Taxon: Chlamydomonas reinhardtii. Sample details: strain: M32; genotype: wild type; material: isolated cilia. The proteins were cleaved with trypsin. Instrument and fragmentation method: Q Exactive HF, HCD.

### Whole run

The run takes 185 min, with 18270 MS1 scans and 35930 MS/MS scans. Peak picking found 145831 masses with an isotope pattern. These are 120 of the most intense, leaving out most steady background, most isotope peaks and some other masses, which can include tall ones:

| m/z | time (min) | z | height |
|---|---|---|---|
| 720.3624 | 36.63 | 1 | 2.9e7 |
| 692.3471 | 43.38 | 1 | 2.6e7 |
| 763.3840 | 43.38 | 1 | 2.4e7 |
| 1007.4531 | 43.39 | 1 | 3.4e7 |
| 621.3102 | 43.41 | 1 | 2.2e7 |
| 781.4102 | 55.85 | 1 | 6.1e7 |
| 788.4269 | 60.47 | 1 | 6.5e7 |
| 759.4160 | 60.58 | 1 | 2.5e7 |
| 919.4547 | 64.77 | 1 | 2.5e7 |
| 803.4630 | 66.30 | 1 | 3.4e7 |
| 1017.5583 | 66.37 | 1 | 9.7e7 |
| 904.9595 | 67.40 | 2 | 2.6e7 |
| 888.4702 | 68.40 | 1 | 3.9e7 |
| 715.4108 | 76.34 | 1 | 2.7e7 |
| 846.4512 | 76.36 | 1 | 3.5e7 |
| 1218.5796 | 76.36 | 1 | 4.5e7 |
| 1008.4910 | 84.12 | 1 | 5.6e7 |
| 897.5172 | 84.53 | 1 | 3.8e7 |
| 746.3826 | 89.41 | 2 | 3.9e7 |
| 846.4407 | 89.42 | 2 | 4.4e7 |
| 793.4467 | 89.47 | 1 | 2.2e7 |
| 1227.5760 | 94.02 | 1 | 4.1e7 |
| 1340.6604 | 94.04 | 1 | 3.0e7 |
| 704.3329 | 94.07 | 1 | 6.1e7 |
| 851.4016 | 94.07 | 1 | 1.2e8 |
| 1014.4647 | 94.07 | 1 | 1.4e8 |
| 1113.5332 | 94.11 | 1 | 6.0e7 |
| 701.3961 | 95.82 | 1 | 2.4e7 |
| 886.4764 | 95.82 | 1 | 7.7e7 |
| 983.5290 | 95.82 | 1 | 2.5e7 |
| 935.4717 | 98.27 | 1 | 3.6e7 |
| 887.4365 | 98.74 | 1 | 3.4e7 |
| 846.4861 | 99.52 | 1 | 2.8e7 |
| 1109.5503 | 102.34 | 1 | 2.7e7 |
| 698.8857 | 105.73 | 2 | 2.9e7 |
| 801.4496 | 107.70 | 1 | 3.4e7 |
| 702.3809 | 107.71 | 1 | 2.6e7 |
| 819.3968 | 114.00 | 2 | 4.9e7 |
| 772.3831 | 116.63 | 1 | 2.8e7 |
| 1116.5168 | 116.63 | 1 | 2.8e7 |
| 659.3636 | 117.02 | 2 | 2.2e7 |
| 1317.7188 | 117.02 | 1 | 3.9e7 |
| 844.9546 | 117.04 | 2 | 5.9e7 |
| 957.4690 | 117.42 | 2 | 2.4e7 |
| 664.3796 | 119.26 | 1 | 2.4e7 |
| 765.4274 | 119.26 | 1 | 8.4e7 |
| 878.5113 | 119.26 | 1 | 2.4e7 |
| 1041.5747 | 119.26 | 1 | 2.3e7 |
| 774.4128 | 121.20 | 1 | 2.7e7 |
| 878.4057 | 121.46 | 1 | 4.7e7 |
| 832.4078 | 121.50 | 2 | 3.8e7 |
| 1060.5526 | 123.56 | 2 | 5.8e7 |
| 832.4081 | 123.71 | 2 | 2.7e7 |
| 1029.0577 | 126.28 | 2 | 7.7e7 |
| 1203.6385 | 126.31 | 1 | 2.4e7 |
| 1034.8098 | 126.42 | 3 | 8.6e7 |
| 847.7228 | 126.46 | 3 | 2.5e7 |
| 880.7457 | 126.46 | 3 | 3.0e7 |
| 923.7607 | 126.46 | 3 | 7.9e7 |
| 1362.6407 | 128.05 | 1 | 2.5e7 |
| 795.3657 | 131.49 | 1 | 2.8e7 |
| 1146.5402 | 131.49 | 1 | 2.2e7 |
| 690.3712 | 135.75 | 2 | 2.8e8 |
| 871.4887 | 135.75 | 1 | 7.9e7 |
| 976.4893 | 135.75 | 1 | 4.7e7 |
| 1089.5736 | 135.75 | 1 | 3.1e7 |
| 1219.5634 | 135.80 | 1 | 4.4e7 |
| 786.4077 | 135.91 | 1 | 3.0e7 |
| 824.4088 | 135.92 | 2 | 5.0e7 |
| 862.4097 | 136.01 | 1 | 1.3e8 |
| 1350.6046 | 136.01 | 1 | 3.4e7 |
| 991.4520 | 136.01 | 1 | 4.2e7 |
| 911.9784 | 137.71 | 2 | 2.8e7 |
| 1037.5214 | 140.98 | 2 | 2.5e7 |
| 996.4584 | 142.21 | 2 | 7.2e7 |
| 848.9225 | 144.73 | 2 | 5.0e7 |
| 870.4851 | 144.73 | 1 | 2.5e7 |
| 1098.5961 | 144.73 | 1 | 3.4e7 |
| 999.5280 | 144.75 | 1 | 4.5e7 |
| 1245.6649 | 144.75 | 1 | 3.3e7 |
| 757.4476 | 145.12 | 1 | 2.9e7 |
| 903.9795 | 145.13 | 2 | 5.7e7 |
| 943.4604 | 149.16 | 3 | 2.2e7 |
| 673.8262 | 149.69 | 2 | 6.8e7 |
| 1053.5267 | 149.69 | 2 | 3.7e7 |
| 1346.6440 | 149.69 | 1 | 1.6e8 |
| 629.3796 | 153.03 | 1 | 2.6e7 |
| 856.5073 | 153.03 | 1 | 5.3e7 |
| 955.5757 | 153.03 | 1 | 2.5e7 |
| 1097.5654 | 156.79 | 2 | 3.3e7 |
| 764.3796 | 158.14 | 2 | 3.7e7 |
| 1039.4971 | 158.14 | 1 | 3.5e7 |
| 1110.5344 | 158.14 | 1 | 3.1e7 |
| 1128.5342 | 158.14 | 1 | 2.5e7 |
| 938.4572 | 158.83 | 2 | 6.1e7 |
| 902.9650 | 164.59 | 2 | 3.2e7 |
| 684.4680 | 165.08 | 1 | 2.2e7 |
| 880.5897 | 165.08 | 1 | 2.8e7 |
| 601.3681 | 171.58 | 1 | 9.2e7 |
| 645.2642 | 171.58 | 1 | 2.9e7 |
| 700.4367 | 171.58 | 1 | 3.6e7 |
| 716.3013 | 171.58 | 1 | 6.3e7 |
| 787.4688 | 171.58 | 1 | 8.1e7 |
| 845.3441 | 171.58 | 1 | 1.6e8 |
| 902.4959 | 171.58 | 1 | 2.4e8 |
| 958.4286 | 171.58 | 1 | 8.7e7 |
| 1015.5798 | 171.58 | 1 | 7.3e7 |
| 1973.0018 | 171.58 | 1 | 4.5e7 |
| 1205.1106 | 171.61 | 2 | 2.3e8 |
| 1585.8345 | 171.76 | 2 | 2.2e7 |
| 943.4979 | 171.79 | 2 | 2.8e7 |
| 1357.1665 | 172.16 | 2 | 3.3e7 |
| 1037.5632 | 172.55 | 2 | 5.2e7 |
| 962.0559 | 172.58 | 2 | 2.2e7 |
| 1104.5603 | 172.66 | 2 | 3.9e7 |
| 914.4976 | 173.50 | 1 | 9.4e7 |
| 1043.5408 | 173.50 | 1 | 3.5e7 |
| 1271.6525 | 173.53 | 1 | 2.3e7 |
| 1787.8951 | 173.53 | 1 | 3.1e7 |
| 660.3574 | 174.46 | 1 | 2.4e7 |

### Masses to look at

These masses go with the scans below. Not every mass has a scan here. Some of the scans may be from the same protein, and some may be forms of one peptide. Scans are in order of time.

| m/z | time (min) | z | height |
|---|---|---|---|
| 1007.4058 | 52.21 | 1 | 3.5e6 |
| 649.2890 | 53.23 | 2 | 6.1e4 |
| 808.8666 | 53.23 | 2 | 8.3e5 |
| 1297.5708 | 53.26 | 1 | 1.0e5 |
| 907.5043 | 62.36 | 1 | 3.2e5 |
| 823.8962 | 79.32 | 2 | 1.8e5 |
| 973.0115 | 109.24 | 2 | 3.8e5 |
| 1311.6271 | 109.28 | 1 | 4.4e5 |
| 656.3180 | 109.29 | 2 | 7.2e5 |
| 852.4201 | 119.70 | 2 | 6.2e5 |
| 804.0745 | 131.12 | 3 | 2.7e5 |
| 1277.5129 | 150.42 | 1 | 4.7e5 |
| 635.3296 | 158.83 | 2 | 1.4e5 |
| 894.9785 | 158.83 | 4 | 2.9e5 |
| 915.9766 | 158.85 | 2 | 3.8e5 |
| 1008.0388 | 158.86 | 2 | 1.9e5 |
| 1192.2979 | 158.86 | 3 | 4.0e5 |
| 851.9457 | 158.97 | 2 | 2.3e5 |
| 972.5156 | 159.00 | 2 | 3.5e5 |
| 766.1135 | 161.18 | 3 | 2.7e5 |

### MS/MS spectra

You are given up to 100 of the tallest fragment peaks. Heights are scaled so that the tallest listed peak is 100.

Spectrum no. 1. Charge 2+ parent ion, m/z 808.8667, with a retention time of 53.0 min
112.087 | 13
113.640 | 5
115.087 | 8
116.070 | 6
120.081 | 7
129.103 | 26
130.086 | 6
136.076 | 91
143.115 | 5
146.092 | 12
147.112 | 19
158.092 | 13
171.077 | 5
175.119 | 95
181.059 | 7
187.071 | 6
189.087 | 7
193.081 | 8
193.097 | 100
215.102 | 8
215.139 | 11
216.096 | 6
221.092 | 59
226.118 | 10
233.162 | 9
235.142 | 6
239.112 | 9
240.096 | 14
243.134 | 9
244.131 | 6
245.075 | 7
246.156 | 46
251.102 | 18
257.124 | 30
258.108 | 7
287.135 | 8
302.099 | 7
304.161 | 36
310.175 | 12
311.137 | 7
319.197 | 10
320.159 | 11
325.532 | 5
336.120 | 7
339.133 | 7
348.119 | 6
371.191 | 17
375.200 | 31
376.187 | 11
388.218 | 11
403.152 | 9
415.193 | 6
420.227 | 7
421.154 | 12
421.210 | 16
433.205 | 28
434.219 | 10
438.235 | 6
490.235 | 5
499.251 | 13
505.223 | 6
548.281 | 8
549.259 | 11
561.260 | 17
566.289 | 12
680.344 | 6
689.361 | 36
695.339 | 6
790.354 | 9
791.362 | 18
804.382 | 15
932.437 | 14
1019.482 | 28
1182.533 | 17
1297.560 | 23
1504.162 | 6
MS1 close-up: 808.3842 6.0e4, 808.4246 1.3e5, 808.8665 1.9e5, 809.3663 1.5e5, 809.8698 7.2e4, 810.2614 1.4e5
Annotation:
175.119: y1 +R
246.156: y2 +A
375.200: y3 +E
561.260: y5 +AD
689.361: y6 +K
804.382: y7 +D
932.437: y8 +Q
1019.482: y9 +S
1182.533: y10 +Y
1297.560: y11 +D
221.092: b2 +GY
320.159: b3 +V
158.092: y1-NH3
193.097: a2
187.071: int AD
215.102: int VD
216.096: int SQ
245.075: int DE
251.102: int YS
112.087: immonium R-NH3
136.076: immonium Y
Leading candidate: GYVDYSQDKADEAR
Match probability: 0.99

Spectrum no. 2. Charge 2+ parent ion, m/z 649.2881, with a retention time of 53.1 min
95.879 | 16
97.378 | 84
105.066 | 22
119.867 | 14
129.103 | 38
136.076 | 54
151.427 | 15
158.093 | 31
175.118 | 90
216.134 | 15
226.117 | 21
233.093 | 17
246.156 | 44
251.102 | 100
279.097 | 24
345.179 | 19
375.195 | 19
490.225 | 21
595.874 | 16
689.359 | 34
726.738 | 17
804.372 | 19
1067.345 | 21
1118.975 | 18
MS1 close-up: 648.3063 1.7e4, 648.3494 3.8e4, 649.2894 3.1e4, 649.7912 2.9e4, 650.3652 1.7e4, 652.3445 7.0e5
Against scan 1, the neutral mass is about 319.16 Da lighter. The two peak together, so the shorter may have broken off the longer in the ion source. Shared peaks include that scan's y1, y2, y3, y6 and y7.
Annotation:
175.118: y1 +R
246.156: y2 +A
375.195: y3 +E
490.225: y4 +D
689.359: y6 +KA
345.179: y6^2
804.372: y7 +D
279.097: b2 +DY
158.093: y1-NH3
251.102: a2
136.076: immonium Y
Leading candidate: DYSQDKADEAR
Match probability: 0.99

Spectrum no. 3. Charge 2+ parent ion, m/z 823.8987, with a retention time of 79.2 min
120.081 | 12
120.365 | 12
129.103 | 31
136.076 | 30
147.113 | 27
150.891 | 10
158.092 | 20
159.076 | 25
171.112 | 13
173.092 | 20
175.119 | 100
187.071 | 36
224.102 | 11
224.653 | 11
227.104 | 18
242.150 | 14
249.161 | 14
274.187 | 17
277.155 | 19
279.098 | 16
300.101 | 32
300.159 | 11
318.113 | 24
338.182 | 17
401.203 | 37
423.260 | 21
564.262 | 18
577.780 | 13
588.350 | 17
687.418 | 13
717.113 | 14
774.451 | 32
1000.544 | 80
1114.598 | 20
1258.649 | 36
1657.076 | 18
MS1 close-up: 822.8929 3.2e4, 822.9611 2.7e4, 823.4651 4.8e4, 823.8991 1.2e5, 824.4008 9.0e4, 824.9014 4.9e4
Annotation:
175.119: y1 +R
588.350: y5
687.418: y6 +V
774.451: y7 +S
1000.544: y9 +PE
1114.598: y10 +N
1258.649: y12 +SG
187.071: b2 +EG
318.113: b3 +M
158.092: y1-NH3
300.101: b3-H2O
159.076: a2
227.104: int PE
242.150: int LQ
Leading candidate: EGMASGNPESVTLQAR
Match probability: 0.99

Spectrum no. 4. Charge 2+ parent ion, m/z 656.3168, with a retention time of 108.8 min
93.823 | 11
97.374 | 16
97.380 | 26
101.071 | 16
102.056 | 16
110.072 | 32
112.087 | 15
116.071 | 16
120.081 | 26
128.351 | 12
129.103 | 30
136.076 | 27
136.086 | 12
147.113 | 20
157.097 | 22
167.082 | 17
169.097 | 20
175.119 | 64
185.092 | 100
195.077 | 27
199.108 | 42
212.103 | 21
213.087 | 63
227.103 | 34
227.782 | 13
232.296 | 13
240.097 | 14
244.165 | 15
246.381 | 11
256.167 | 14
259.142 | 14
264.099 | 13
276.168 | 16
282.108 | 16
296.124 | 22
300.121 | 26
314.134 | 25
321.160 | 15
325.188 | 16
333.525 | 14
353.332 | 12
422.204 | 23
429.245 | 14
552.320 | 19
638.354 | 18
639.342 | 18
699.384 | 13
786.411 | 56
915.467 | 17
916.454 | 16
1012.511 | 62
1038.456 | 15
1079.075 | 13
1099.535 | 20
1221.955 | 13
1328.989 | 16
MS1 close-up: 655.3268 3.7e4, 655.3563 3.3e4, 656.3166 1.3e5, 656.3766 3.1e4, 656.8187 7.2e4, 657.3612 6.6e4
Annotation:
175.119: y1 +R
276.168: y2 +T
552.320: y4 +IY
699.384: y5 +F
786.411: y6 +S
915.467: y7 +E
1012.511: y8 +P
1099.535: y9 +S
213.087: b2 +DP
300.121: b3 +S
259.142: y2-NH3
422.204: y3-NH3
195.077: b2-H2O
282.108: b3-H2O
185.092: a2
199.108: int PE-CO
227.103: int PE
296.124: int SPE-H2O
314.134: int SPE
102.056: immonium E
112.087: immonium R-NH3
120.081: immonium F
136.076: immonium Y
Leading candidate: DPSPESFIYTR
Match probability: 0.99

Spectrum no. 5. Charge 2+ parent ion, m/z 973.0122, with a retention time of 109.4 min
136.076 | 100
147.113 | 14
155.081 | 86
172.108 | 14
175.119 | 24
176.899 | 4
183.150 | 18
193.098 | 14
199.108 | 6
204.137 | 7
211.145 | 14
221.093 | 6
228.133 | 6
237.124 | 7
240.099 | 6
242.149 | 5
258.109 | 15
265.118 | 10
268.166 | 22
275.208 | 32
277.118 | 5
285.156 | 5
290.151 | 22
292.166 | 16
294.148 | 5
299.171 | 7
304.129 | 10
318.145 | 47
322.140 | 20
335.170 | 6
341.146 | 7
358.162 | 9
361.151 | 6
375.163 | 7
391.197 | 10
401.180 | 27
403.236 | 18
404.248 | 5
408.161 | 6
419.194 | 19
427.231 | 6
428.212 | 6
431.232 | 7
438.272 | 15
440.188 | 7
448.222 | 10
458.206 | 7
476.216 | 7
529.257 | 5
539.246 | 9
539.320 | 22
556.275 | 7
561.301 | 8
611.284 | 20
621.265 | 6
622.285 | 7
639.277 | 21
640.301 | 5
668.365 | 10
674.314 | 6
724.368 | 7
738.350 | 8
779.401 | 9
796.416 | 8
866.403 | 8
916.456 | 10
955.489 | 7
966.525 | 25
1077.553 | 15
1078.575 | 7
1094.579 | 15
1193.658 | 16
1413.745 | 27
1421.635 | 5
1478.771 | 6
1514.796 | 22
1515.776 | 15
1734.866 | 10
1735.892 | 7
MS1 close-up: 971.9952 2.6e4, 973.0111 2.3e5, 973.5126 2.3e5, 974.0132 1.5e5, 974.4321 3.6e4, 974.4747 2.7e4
Annotation:
147.113: y1 +K
275.208: y2 +K
438.272: y3 +Y
539.320: y4 +T
668.365: y5 +E
796.416: y6 +Q
966.525: y8 +GL
1094.579: y9 +Q
1193.658: y10 +V
1413.745: y12 +GY
1514.796: y13 +T
1734.866: y15 +GY
916.456: y16^2 +P
211.145: b2 +IP
268.166: b3 +G
431.232: b4 +Y
779.401: y6-NH3
1077.553: y9-NH3
183.150: a2
403.236: a4
285.156: int VQG
299.171: int QGL
304.129: int GYT-H2O
318.145: int PGY
322.140: int GYT
391.197: int YVQ
419.194: int PGYT
427.231: int QGLQ
428.212: int GLQE
448.222: int GYVQ
476.216: int PGYTG
639.277: int PGYTGY
136.076: immonium Y
Leading candidate: IPGYTGYVQGLQETYKK
Match probability: 0.99

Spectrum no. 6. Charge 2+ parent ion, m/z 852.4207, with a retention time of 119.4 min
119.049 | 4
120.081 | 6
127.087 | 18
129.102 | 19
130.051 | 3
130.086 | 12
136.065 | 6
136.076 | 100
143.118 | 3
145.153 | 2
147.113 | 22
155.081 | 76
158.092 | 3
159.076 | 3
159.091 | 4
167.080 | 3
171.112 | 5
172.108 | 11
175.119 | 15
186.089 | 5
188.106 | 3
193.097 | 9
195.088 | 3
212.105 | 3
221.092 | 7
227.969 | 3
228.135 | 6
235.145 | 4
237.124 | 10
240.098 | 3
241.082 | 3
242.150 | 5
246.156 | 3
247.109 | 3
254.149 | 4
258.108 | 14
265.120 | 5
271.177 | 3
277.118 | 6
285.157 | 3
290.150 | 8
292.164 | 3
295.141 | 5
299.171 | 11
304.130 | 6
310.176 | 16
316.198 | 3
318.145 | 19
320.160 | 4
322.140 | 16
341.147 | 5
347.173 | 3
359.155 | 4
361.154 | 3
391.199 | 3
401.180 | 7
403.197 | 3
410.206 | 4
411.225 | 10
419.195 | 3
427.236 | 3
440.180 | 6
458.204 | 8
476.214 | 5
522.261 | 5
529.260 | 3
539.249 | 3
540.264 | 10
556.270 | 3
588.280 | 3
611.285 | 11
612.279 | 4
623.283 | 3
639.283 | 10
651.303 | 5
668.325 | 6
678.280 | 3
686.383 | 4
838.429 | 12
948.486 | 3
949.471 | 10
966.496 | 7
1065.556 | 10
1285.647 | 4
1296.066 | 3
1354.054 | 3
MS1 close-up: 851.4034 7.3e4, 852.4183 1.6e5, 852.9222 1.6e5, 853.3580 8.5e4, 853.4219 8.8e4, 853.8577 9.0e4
Annotation:
147.113: y1 +K
310.176: y2 +Y
411.225: y3 +T
540.264: y4 +E
668.325: y5 +Q
838.429: y7 +GL
966.496: y8 +Q
1065.556: y9 +V
1285.647: y11 +GY
155.081: b2 +PG
318.145: b3 +Y
419.195: b4 +T
476.214: b5 +G
639.283: b6 +Y
129.102: y1-H2O
130.086: y1-NH3
292.164: y2-H2O
522.261: y4-H2O
651.303: y5-NH3
948.486: y8-H2O
949.471: y8-NH3
401.180: b4-H2O
458.204: b5-H2O
127.087: a2
290.150: a3
391.199: a4
611.285: a6
143.118: int GL-CO
158.092: int QG-CO
159.076: int TG
171.112: int GL
186.089: int QG
193.097: int GY-CO
221.092: int GY
228.135: int VQ
237.124: int YT-CO
240.098: int QE-H2O
242.150: int LQ
247.109: int YT-H2O
258.108: int QE
265.120: int YT
285.157: int VQG
299.171: int QGL
304.130: int GYT-H2O
320.160: int GYV
322.140: int GYT
341.147: int QET-H2O
359.155: int QET
136.076: immonium Y
Leading candidate: PGYTGYVQGLQETYK
Match probability: 0.99

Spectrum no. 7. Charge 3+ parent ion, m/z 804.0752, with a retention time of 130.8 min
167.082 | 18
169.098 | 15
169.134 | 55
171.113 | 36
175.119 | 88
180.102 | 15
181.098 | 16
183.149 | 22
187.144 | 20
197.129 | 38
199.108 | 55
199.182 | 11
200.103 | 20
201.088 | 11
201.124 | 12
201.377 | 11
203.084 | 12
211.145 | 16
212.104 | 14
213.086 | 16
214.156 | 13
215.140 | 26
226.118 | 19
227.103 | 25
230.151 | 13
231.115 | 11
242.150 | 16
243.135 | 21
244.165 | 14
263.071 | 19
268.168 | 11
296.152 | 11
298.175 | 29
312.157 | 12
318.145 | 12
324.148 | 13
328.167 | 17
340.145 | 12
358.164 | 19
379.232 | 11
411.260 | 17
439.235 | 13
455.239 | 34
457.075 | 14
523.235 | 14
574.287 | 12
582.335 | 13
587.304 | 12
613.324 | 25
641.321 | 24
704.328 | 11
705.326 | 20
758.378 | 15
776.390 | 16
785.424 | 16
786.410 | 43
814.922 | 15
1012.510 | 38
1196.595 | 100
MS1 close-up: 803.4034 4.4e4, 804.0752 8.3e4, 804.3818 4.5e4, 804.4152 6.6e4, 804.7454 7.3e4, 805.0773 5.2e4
Relative to scan 4, this peptide measures about 1098.58 Da heavier. Recurring here: scan 4's y1, y6 and y8.
Annotation:
175.119: y1 +R
786.410: y6
1012.510: y8 +PE
1196.595: y10 +PS
199.108: b2 +TP
298.175: b3 +V
181.098: b2-H2O
171.113: a2
328.167: int PVM
574.287: int PESFI
Leading candidate: TPVMAQLETKDPSPESFIYTR
Match probability: 0.90

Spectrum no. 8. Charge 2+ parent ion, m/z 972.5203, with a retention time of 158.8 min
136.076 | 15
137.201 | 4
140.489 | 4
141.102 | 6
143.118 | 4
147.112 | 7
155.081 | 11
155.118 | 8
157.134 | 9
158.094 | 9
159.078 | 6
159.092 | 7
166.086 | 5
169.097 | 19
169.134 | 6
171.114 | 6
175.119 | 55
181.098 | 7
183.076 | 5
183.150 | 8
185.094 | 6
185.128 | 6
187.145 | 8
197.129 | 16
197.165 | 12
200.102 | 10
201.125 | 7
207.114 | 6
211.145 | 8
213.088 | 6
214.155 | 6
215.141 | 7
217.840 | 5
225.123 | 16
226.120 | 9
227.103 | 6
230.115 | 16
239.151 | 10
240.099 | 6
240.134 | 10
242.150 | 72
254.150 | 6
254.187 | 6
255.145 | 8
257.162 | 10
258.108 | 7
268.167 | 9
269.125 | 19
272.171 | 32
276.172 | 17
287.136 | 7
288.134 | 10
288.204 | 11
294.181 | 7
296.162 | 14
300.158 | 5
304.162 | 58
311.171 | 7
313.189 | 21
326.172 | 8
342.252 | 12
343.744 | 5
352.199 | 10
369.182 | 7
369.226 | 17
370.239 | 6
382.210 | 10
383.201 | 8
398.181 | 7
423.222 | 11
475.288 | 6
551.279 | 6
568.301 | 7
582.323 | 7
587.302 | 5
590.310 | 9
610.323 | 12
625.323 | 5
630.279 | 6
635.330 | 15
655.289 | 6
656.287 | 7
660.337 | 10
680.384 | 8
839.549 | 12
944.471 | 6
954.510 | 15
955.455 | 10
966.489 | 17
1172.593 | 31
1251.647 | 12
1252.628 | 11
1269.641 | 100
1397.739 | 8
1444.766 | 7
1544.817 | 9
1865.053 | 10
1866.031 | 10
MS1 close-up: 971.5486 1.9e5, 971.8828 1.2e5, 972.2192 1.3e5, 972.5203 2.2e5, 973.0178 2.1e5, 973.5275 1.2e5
Annotation:
175.119: y1 +R
304.162: y2 +E
660.337: y6
1172.593: y11
1269.641: y12 +P
635.330: y12^2
1397.739: y13 +K
1544.817: y14 +F
242.150: b2 +IQ
313.189: b3 +A
158.094: y1-NH3
287.136: y2-NH3
1251.647: y12-H2O
1252.628: y12-NH3
225.123: b2-NH3
296.162: b3-NH3
382.210: b4-H2O
214.155: a2
610.323: int PPTSNI
Leading candidate: IQASFKPPTSNIALGDER
Match probability: 0.99

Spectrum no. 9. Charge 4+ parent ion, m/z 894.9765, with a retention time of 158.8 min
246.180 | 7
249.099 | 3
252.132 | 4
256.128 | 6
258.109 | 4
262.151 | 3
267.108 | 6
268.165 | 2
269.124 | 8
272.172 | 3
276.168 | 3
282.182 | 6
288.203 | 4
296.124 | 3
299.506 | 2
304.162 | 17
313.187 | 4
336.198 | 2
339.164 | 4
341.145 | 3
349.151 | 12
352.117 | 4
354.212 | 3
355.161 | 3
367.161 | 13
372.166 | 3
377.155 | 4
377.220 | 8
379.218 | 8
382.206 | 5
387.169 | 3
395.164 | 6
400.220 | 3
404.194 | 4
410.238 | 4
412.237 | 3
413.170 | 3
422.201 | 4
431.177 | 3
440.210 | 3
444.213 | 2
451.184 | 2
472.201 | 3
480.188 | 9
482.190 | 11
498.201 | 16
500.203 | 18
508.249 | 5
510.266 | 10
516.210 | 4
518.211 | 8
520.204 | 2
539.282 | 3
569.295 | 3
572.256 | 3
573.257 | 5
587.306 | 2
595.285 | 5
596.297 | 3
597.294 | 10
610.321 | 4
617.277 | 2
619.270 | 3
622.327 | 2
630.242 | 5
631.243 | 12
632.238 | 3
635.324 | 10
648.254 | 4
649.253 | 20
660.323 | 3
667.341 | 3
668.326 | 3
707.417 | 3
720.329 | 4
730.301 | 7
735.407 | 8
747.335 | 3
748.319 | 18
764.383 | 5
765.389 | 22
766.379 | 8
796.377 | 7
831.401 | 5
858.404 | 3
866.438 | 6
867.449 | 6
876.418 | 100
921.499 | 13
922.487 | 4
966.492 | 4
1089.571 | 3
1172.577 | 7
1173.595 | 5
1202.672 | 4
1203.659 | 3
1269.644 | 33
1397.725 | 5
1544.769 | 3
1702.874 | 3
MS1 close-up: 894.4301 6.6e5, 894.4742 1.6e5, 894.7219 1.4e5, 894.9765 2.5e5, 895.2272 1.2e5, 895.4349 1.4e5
Annotation:
304.162: y2 +ER
660.323: y6
1172.577: y11
1269.644: y12 +P
635.324: y12^2
1397.725: y13 +K
1702.874: y16 +ASF
354.212: b3 +KPQ
622.327: b6 +PGN
735.407: b7 +L
921.499: b8 +W
1089.571: b10 +PA
1202.672: b11 +L
572.256: y5-NH3
764.383: y14-NH3^2
336.198: b3-H2O
707.417: a7
573.257: y5-NH3 isotope
Leading candidate: KPQPGNLWPALQETAIQASFKPPTSNIALGDER with an M+2 precursor
Match probability: 0.80
Alternative assignments: KPQPGNLWPALQ[+0.9840]ETAIQASFKPPTSNIALGDER with an M+1 precursor 0.05
The 1 Da shift has two readings: isotope or deamidation.

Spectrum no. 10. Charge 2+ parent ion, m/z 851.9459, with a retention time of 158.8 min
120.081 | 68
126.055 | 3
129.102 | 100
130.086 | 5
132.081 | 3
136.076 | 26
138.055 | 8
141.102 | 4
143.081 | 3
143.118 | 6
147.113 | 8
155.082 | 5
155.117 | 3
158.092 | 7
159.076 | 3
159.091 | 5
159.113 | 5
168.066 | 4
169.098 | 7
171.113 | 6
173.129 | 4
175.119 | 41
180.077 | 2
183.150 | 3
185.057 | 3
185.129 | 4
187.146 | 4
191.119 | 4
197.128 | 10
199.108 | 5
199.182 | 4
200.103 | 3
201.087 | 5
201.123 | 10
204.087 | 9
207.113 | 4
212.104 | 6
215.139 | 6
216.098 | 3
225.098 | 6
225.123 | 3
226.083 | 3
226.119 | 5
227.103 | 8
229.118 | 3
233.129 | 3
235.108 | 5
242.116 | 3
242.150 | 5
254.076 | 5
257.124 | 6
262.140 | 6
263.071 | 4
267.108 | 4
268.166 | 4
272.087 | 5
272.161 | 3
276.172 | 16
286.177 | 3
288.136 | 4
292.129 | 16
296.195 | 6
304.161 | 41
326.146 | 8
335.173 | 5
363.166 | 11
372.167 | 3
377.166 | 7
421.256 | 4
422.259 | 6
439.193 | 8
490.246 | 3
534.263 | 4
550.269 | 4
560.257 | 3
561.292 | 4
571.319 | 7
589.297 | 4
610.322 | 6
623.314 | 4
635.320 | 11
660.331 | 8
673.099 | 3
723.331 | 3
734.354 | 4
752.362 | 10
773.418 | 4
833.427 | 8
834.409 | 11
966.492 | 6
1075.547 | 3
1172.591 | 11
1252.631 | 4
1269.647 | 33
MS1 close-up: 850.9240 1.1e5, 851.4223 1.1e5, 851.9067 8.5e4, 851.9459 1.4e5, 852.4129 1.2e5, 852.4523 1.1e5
Compared with scan 8, the neutral mass is about 241.15 Da lighter. The peaks in common include scan 8's y1, y2, y6, y11, y12 and y12^2.
Annotation:
175.119: y1 +R
304.161: y2 +E
589.297: y5 +LGD
660.331: y6 +A
773.418: y7 +I
1075.547: y10 +TSN
1172.591: y11 +P
1269.647: y12 +P
635.320: y12^2
159.076: b2 +AS
158.092: y1-NH3
1252.631: y12-NH3
288.136: b3-H2O
242.150: int ALG
610.322: int PPTSNI
120.081: immonium F
Leading candidate: ASFKPPTSNIALGDER
Match probability: 0.99

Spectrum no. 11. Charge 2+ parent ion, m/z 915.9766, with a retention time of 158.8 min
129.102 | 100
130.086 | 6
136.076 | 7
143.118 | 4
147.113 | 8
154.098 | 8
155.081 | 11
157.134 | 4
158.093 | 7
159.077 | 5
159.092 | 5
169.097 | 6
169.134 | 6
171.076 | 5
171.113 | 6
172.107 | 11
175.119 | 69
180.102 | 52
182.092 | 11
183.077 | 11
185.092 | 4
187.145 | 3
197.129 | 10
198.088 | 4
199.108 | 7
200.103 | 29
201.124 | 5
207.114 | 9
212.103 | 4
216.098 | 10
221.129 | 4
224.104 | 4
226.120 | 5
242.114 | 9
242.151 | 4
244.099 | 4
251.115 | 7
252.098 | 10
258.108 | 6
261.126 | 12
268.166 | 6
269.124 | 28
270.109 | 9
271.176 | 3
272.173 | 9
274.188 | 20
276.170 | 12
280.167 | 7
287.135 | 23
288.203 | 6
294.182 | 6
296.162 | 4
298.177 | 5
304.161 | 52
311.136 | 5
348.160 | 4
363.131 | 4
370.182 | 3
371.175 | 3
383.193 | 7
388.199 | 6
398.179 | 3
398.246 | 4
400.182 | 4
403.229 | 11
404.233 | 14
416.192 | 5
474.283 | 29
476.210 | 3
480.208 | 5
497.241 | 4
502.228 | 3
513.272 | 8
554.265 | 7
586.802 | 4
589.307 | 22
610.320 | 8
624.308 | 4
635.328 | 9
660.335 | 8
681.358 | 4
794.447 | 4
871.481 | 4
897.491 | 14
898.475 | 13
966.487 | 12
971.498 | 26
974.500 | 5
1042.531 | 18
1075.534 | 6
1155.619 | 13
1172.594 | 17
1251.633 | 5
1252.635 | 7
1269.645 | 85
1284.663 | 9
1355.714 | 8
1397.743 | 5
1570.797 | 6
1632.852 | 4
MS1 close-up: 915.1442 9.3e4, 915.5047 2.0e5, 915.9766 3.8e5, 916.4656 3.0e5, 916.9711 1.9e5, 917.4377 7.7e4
Relative to scan 8, the neutral mass is about 113.09 Da lighter. Recurring here: scan 8's y1, y2, y6, y11, y12, y12^2 and y13. Moved by the same mass: that scan's b3 to 200.103 (b2 here).
Annotation:
175.119: y1 +R
304.161: y2 +E
476.210: y4 +GD
660.335: y6 +AL
974.500: y9 +SNI
1075.534: y10 +T
1172.594: y11 +P
586.802: y11^2
1269.645: y12 +P
635.328: y12^2
1397.743: y13 +K
200.103: b2 +QA
287.135: b3 +S
1355.714: b13
158.093: y1-NH3
1251.633: y12-H2O
1252.635: y12-NH3
182.092: b2-H2O
183.077: b2-NH3
269.124: b3-H2O
270.109: b3-NH3
416.192: b4-H2O
172.107: a2
242.151: int ALG
296.162: int PPT
383.193: int PPTS
400.182: int PTSN
610.320: int PPTSNI
Leading candidate: QASFKPPTSNIALGDER
Match probability: 0.99

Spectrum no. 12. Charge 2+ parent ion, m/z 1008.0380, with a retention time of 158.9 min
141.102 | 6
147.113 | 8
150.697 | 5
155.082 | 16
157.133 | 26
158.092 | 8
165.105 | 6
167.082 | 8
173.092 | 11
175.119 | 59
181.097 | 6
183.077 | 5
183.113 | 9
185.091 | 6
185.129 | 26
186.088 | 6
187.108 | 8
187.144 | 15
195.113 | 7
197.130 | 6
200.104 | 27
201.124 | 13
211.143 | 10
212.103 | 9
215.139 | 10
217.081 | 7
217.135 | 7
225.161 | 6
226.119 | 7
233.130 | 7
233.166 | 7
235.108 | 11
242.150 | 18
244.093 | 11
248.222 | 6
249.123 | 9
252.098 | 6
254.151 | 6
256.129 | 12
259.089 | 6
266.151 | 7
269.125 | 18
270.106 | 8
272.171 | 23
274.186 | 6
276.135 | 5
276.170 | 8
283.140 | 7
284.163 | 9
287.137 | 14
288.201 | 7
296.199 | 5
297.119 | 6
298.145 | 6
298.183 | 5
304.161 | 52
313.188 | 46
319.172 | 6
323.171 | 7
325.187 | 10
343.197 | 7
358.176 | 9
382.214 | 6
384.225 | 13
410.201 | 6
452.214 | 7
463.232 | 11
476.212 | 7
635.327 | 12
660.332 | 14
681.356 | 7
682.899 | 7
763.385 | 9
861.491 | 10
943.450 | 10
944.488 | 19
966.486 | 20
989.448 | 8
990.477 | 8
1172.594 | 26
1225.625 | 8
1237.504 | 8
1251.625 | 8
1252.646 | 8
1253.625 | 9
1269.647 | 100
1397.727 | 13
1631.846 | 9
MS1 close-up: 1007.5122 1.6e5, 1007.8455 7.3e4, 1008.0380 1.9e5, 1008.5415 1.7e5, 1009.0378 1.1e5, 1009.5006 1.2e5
Compared with scan 8, the neutral mass is about 71.04 Da heavier. Shared peaks include that scan's y1, y2, y6, y11, y12 and y12^2. Moved by the same mass: that scan's b2 to 313.188 (b3 here), b3 to 384.225 (b4 here).
Annotation:
175.119: y1 +R
304.161: y2 +E
476.212: y4 +GD
660.332: y6 +AL
1172.594: y11
1269.647: y12 +P
635.327: y12^2
1631.846: y15 +SFK
185.129: b2 +AI
313.188: b3 +Q
384.225: b4 +A
158.092: y1-NH3
287.137: y2-NH3
1251.625: y12-H2O
1225.625: b12-NH3
157.133: a2
195.113: int PP
200.104: int QA
235.108: int SF
242.150: int IQ
276.170: int FK
Leading candidate: AIQASFKPPTSNIALGDER
Match probability: 0.99

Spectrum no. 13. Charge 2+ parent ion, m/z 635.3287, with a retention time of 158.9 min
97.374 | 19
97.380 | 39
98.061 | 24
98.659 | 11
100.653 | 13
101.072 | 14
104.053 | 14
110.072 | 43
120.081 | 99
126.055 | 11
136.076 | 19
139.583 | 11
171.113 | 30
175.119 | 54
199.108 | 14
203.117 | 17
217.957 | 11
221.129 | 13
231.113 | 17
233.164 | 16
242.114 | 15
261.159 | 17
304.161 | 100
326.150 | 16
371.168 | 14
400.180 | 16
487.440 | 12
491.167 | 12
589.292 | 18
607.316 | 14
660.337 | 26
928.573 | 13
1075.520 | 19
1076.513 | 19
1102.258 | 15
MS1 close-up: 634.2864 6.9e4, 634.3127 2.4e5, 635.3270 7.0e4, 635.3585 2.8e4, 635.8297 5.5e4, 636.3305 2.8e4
Against scan 10, the neutral mass is about 433.23 Da lighter. The peaks in common include scan 10's y1, y2, y5 and y6.
Annotation:
175.119: y1 +R
304.161: y2 +E
589.292: y5 +LGD
660.337: y6 +A
1075.520: y10
400.180: int PTSN
Leading candidate: PPTSNIALGDER
Match probability: 0.80

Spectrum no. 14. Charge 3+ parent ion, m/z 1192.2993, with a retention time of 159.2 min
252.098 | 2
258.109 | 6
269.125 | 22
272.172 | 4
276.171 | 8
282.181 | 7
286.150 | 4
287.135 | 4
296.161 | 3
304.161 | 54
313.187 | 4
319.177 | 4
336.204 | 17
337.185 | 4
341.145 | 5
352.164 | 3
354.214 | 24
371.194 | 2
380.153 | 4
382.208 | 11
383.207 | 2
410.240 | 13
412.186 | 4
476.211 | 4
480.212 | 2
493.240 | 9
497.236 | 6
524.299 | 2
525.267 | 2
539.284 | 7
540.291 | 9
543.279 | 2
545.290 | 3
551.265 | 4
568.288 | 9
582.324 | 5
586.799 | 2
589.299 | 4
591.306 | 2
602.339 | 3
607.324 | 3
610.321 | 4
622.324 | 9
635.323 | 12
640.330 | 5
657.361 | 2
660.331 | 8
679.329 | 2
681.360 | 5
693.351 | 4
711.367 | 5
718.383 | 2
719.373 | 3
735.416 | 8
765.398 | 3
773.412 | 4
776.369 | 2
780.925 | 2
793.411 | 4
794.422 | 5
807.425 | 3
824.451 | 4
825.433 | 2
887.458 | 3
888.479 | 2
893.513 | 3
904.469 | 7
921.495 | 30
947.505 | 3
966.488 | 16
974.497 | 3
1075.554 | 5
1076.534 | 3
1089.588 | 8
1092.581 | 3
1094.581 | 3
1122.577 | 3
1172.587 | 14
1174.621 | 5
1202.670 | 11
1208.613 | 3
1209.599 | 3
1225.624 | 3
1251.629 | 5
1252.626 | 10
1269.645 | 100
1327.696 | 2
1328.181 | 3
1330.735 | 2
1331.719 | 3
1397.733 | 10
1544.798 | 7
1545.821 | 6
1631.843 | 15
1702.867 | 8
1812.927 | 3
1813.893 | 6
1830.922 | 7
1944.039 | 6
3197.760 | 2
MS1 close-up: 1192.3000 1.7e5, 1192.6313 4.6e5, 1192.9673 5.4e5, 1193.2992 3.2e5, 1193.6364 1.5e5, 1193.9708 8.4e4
Relative to scan 12, this peptide measures about 1559.81 Da heavier. The two peak together, so the shorter may have broken off the longer in the ion source. Recurring here: scan 12's y2, y4, y6, y11, y12 and y12^2. Moved by the same mass: scan 12's b4 to 1944.039 (b18 here).
Annotation:
304.161: y2 +ER
476.211: y4 +GD
589.299: y5 +L
660.331: y6 +A
773.412: y7 +I
887.458: y8 +N
974.497: y9 +S
1075.554: y10 +T
1172.587: y11 +P
586.799: y11^2
1269.645: y12 +P
635.323: y12^2
1397.733: y13 +K
1544.798: y14 +F
1702.867: y16 +AS
1830.922: y17 +Q
1327.696: y25^2
354.214: b3 +KPQ
622.324: b6 +PGN
735.416: b7 +L
921.495: b8 +W
1089.588: b10 +PA
545.290: b10^2
1202.670: b11 +L
1330.735: b12 +Q
780.925: b14^2 +ET
1631.843: b15 +A
1944.039: b18 +IQA
286.150: y2-H2O
287.135: y2-NH3
1251.629: y12-H2O
1252.626: y12-NH3
1812.927: y17-H2O
1813.893: y17-NH3
336.204: b3-H2O
337.185: b3-NH3
718.383: b7-NH3
904.469: b8-NH3
657.361: b12-NH3^2
807.425: b15-H2O^2
258.109: int QE
269.125: int PGN
276.171: int FK
282.181: int PAL
296.161: int PPT
313.187: int ALQ
371.194: int LQE
382.208: int PGNL
410.240: int PALQ
497.236: int PPTSN
539.284: int PALQE
568.288: int PGNLW
607.324: int PQPGNL
610.321: int PPTSNI
640.330: int PALQET
Leading candidate: KPQPGNLWPALQETAIQASFKPPTSNIALGDER
Match probability: 0.99

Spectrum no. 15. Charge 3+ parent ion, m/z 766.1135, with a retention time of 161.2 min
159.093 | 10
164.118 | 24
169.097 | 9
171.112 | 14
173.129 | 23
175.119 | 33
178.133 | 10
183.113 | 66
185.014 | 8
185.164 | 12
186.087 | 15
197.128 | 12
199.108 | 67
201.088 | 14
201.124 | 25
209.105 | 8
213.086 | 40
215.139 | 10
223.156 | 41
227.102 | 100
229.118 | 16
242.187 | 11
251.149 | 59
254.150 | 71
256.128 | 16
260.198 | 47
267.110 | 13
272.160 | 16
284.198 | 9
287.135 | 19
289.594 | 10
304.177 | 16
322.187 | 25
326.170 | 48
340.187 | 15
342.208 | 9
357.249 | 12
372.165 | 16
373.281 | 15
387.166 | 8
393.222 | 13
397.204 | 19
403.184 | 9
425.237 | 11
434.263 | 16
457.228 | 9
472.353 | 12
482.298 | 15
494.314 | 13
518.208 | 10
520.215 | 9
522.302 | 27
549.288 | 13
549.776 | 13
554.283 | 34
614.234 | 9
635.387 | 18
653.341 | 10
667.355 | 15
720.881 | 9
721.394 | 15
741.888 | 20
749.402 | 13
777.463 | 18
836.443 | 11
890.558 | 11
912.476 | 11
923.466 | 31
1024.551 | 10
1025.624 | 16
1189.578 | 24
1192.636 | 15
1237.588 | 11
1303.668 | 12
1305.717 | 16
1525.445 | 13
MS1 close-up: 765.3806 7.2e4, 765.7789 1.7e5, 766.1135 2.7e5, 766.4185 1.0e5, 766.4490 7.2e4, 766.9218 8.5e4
Annotation:
260.198: y2 +LK
373.281: y3 +L
472.353: y4 +V
1025.624: y9
201.124: b2 +VT
272.160: b3 +A
522.302: b5 +LH
635.387: b6 +L
777.463: b8 +AA
741.888: b14^2
912.476: b17^2 +IVE
242.187: y2-H2O
183.113: b2-H2O
254.150: b3-H2O
173.129: a2
322.187: int ALH
326.170: int PDI
393.222: int HLAA
425.237: int PDIV
457.228: int DIVE
554.283: int PDIVE
Leading candidate: VTALHLAAIENHPDIVEVLLK with an M+1 precursor
Match probability: 0.99

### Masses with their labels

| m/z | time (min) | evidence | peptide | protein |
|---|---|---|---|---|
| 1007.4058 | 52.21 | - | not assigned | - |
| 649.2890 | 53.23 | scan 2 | DYSQDKADEAR | EF-hand domain-containing protein (A8I1S7) |
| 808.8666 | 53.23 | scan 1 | GYVDYSQDKADEAR | EF-hand domain-containing protein (A8I1S7) |
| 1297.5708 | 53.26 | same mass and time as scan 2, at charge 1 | DYSQDKADEAR | EF-hand domain-containing protein (A8I1S7) |
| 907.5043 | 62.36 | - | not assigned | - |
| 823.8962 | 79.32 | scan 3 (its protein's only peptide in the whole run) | EGMASGNPESVTLQAR | Uncharacterized protein (A0A2K3CYA2) (rests on one peptide) |
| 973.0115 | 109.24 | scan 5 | IPGYTGYVQGLQETYKK | EF-hand domain-containing protein (A8I1S7) |
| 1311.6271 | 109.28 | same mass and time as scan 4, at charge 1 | DPSPESFIYTR | EF-hand domain-containing protein (A8I1S7) |
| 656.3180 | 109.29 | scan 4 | DPSPESFIYTR | EF-hand domain-containing protein (A8I1S7) |
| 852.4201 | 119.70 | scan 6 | PGYTGYVQGLQETYK | EF-hand domain-containing protein (A8I1S7) |
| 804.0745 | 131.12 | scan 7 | TPVMAQLETKDPSPESFIYTR | EF-hand domain-containing protein (A8I1S7) |
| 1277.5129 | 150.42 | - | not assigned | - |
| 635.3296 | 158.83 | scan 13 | PPTSNIALGDER (uncertain) | EF-hand domain-containing protein (A8I1S7), if the peptide is right |
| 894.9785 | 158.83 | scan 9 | KPQPGNLWPALQETAIQASFKPPTSNIALGDER with an M+2 precursor (uncertain) | EF-hand domain-containing protein (A8I1S7) |
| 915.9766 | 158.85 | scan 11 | QASFKPPTSNIALGDER | EF-hand domain-containing protein (A8I1S7) |
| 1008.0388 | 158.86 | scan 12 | AIQASFKPPTSNIALGDER | EF-hand domain-containing protein (A8I1S7) |
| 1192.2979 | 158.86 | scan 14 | KPQPGNLWPALQETAIQASFKPPTSNIALGDER | EF-hand domain-containing protein (A8I1S7) |
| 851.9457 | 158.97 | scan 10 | ASFKPPTSNIALGDER | EF-hand domain-containing protein (A8I1S7) |
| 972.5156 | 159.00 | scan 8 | IQASFKPPTSNIALGDER | EF-hand domain-containing protein (A8I1S7) |
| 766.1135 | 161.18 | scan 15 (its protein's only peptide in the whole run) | VTALHLAAIENHPDIVEVLLK with an M+1 precursor | Uncharacterized protein (A0A2K3CYA2) (rests on one peptide) |

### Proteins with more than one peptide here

- Scans 1, 2, 4, 5, 6, 7, 8, 9, 10, 11, 12 and 14: 11 peptides of EF-hand domain-containing protein (CHLRE_10g466650v5, A8I1S7). These scans cover residues 17-54, 76-108 and 258-271 of its 352 residues. Scan 13 may belong here too.
- Scans 3 and 15: 2 peptides of Uncharacterized protein (CHLRE_14g625500v5, A0A2K3CYA2). These scans cover residues 34-49 and 88-108 of its 478 residues.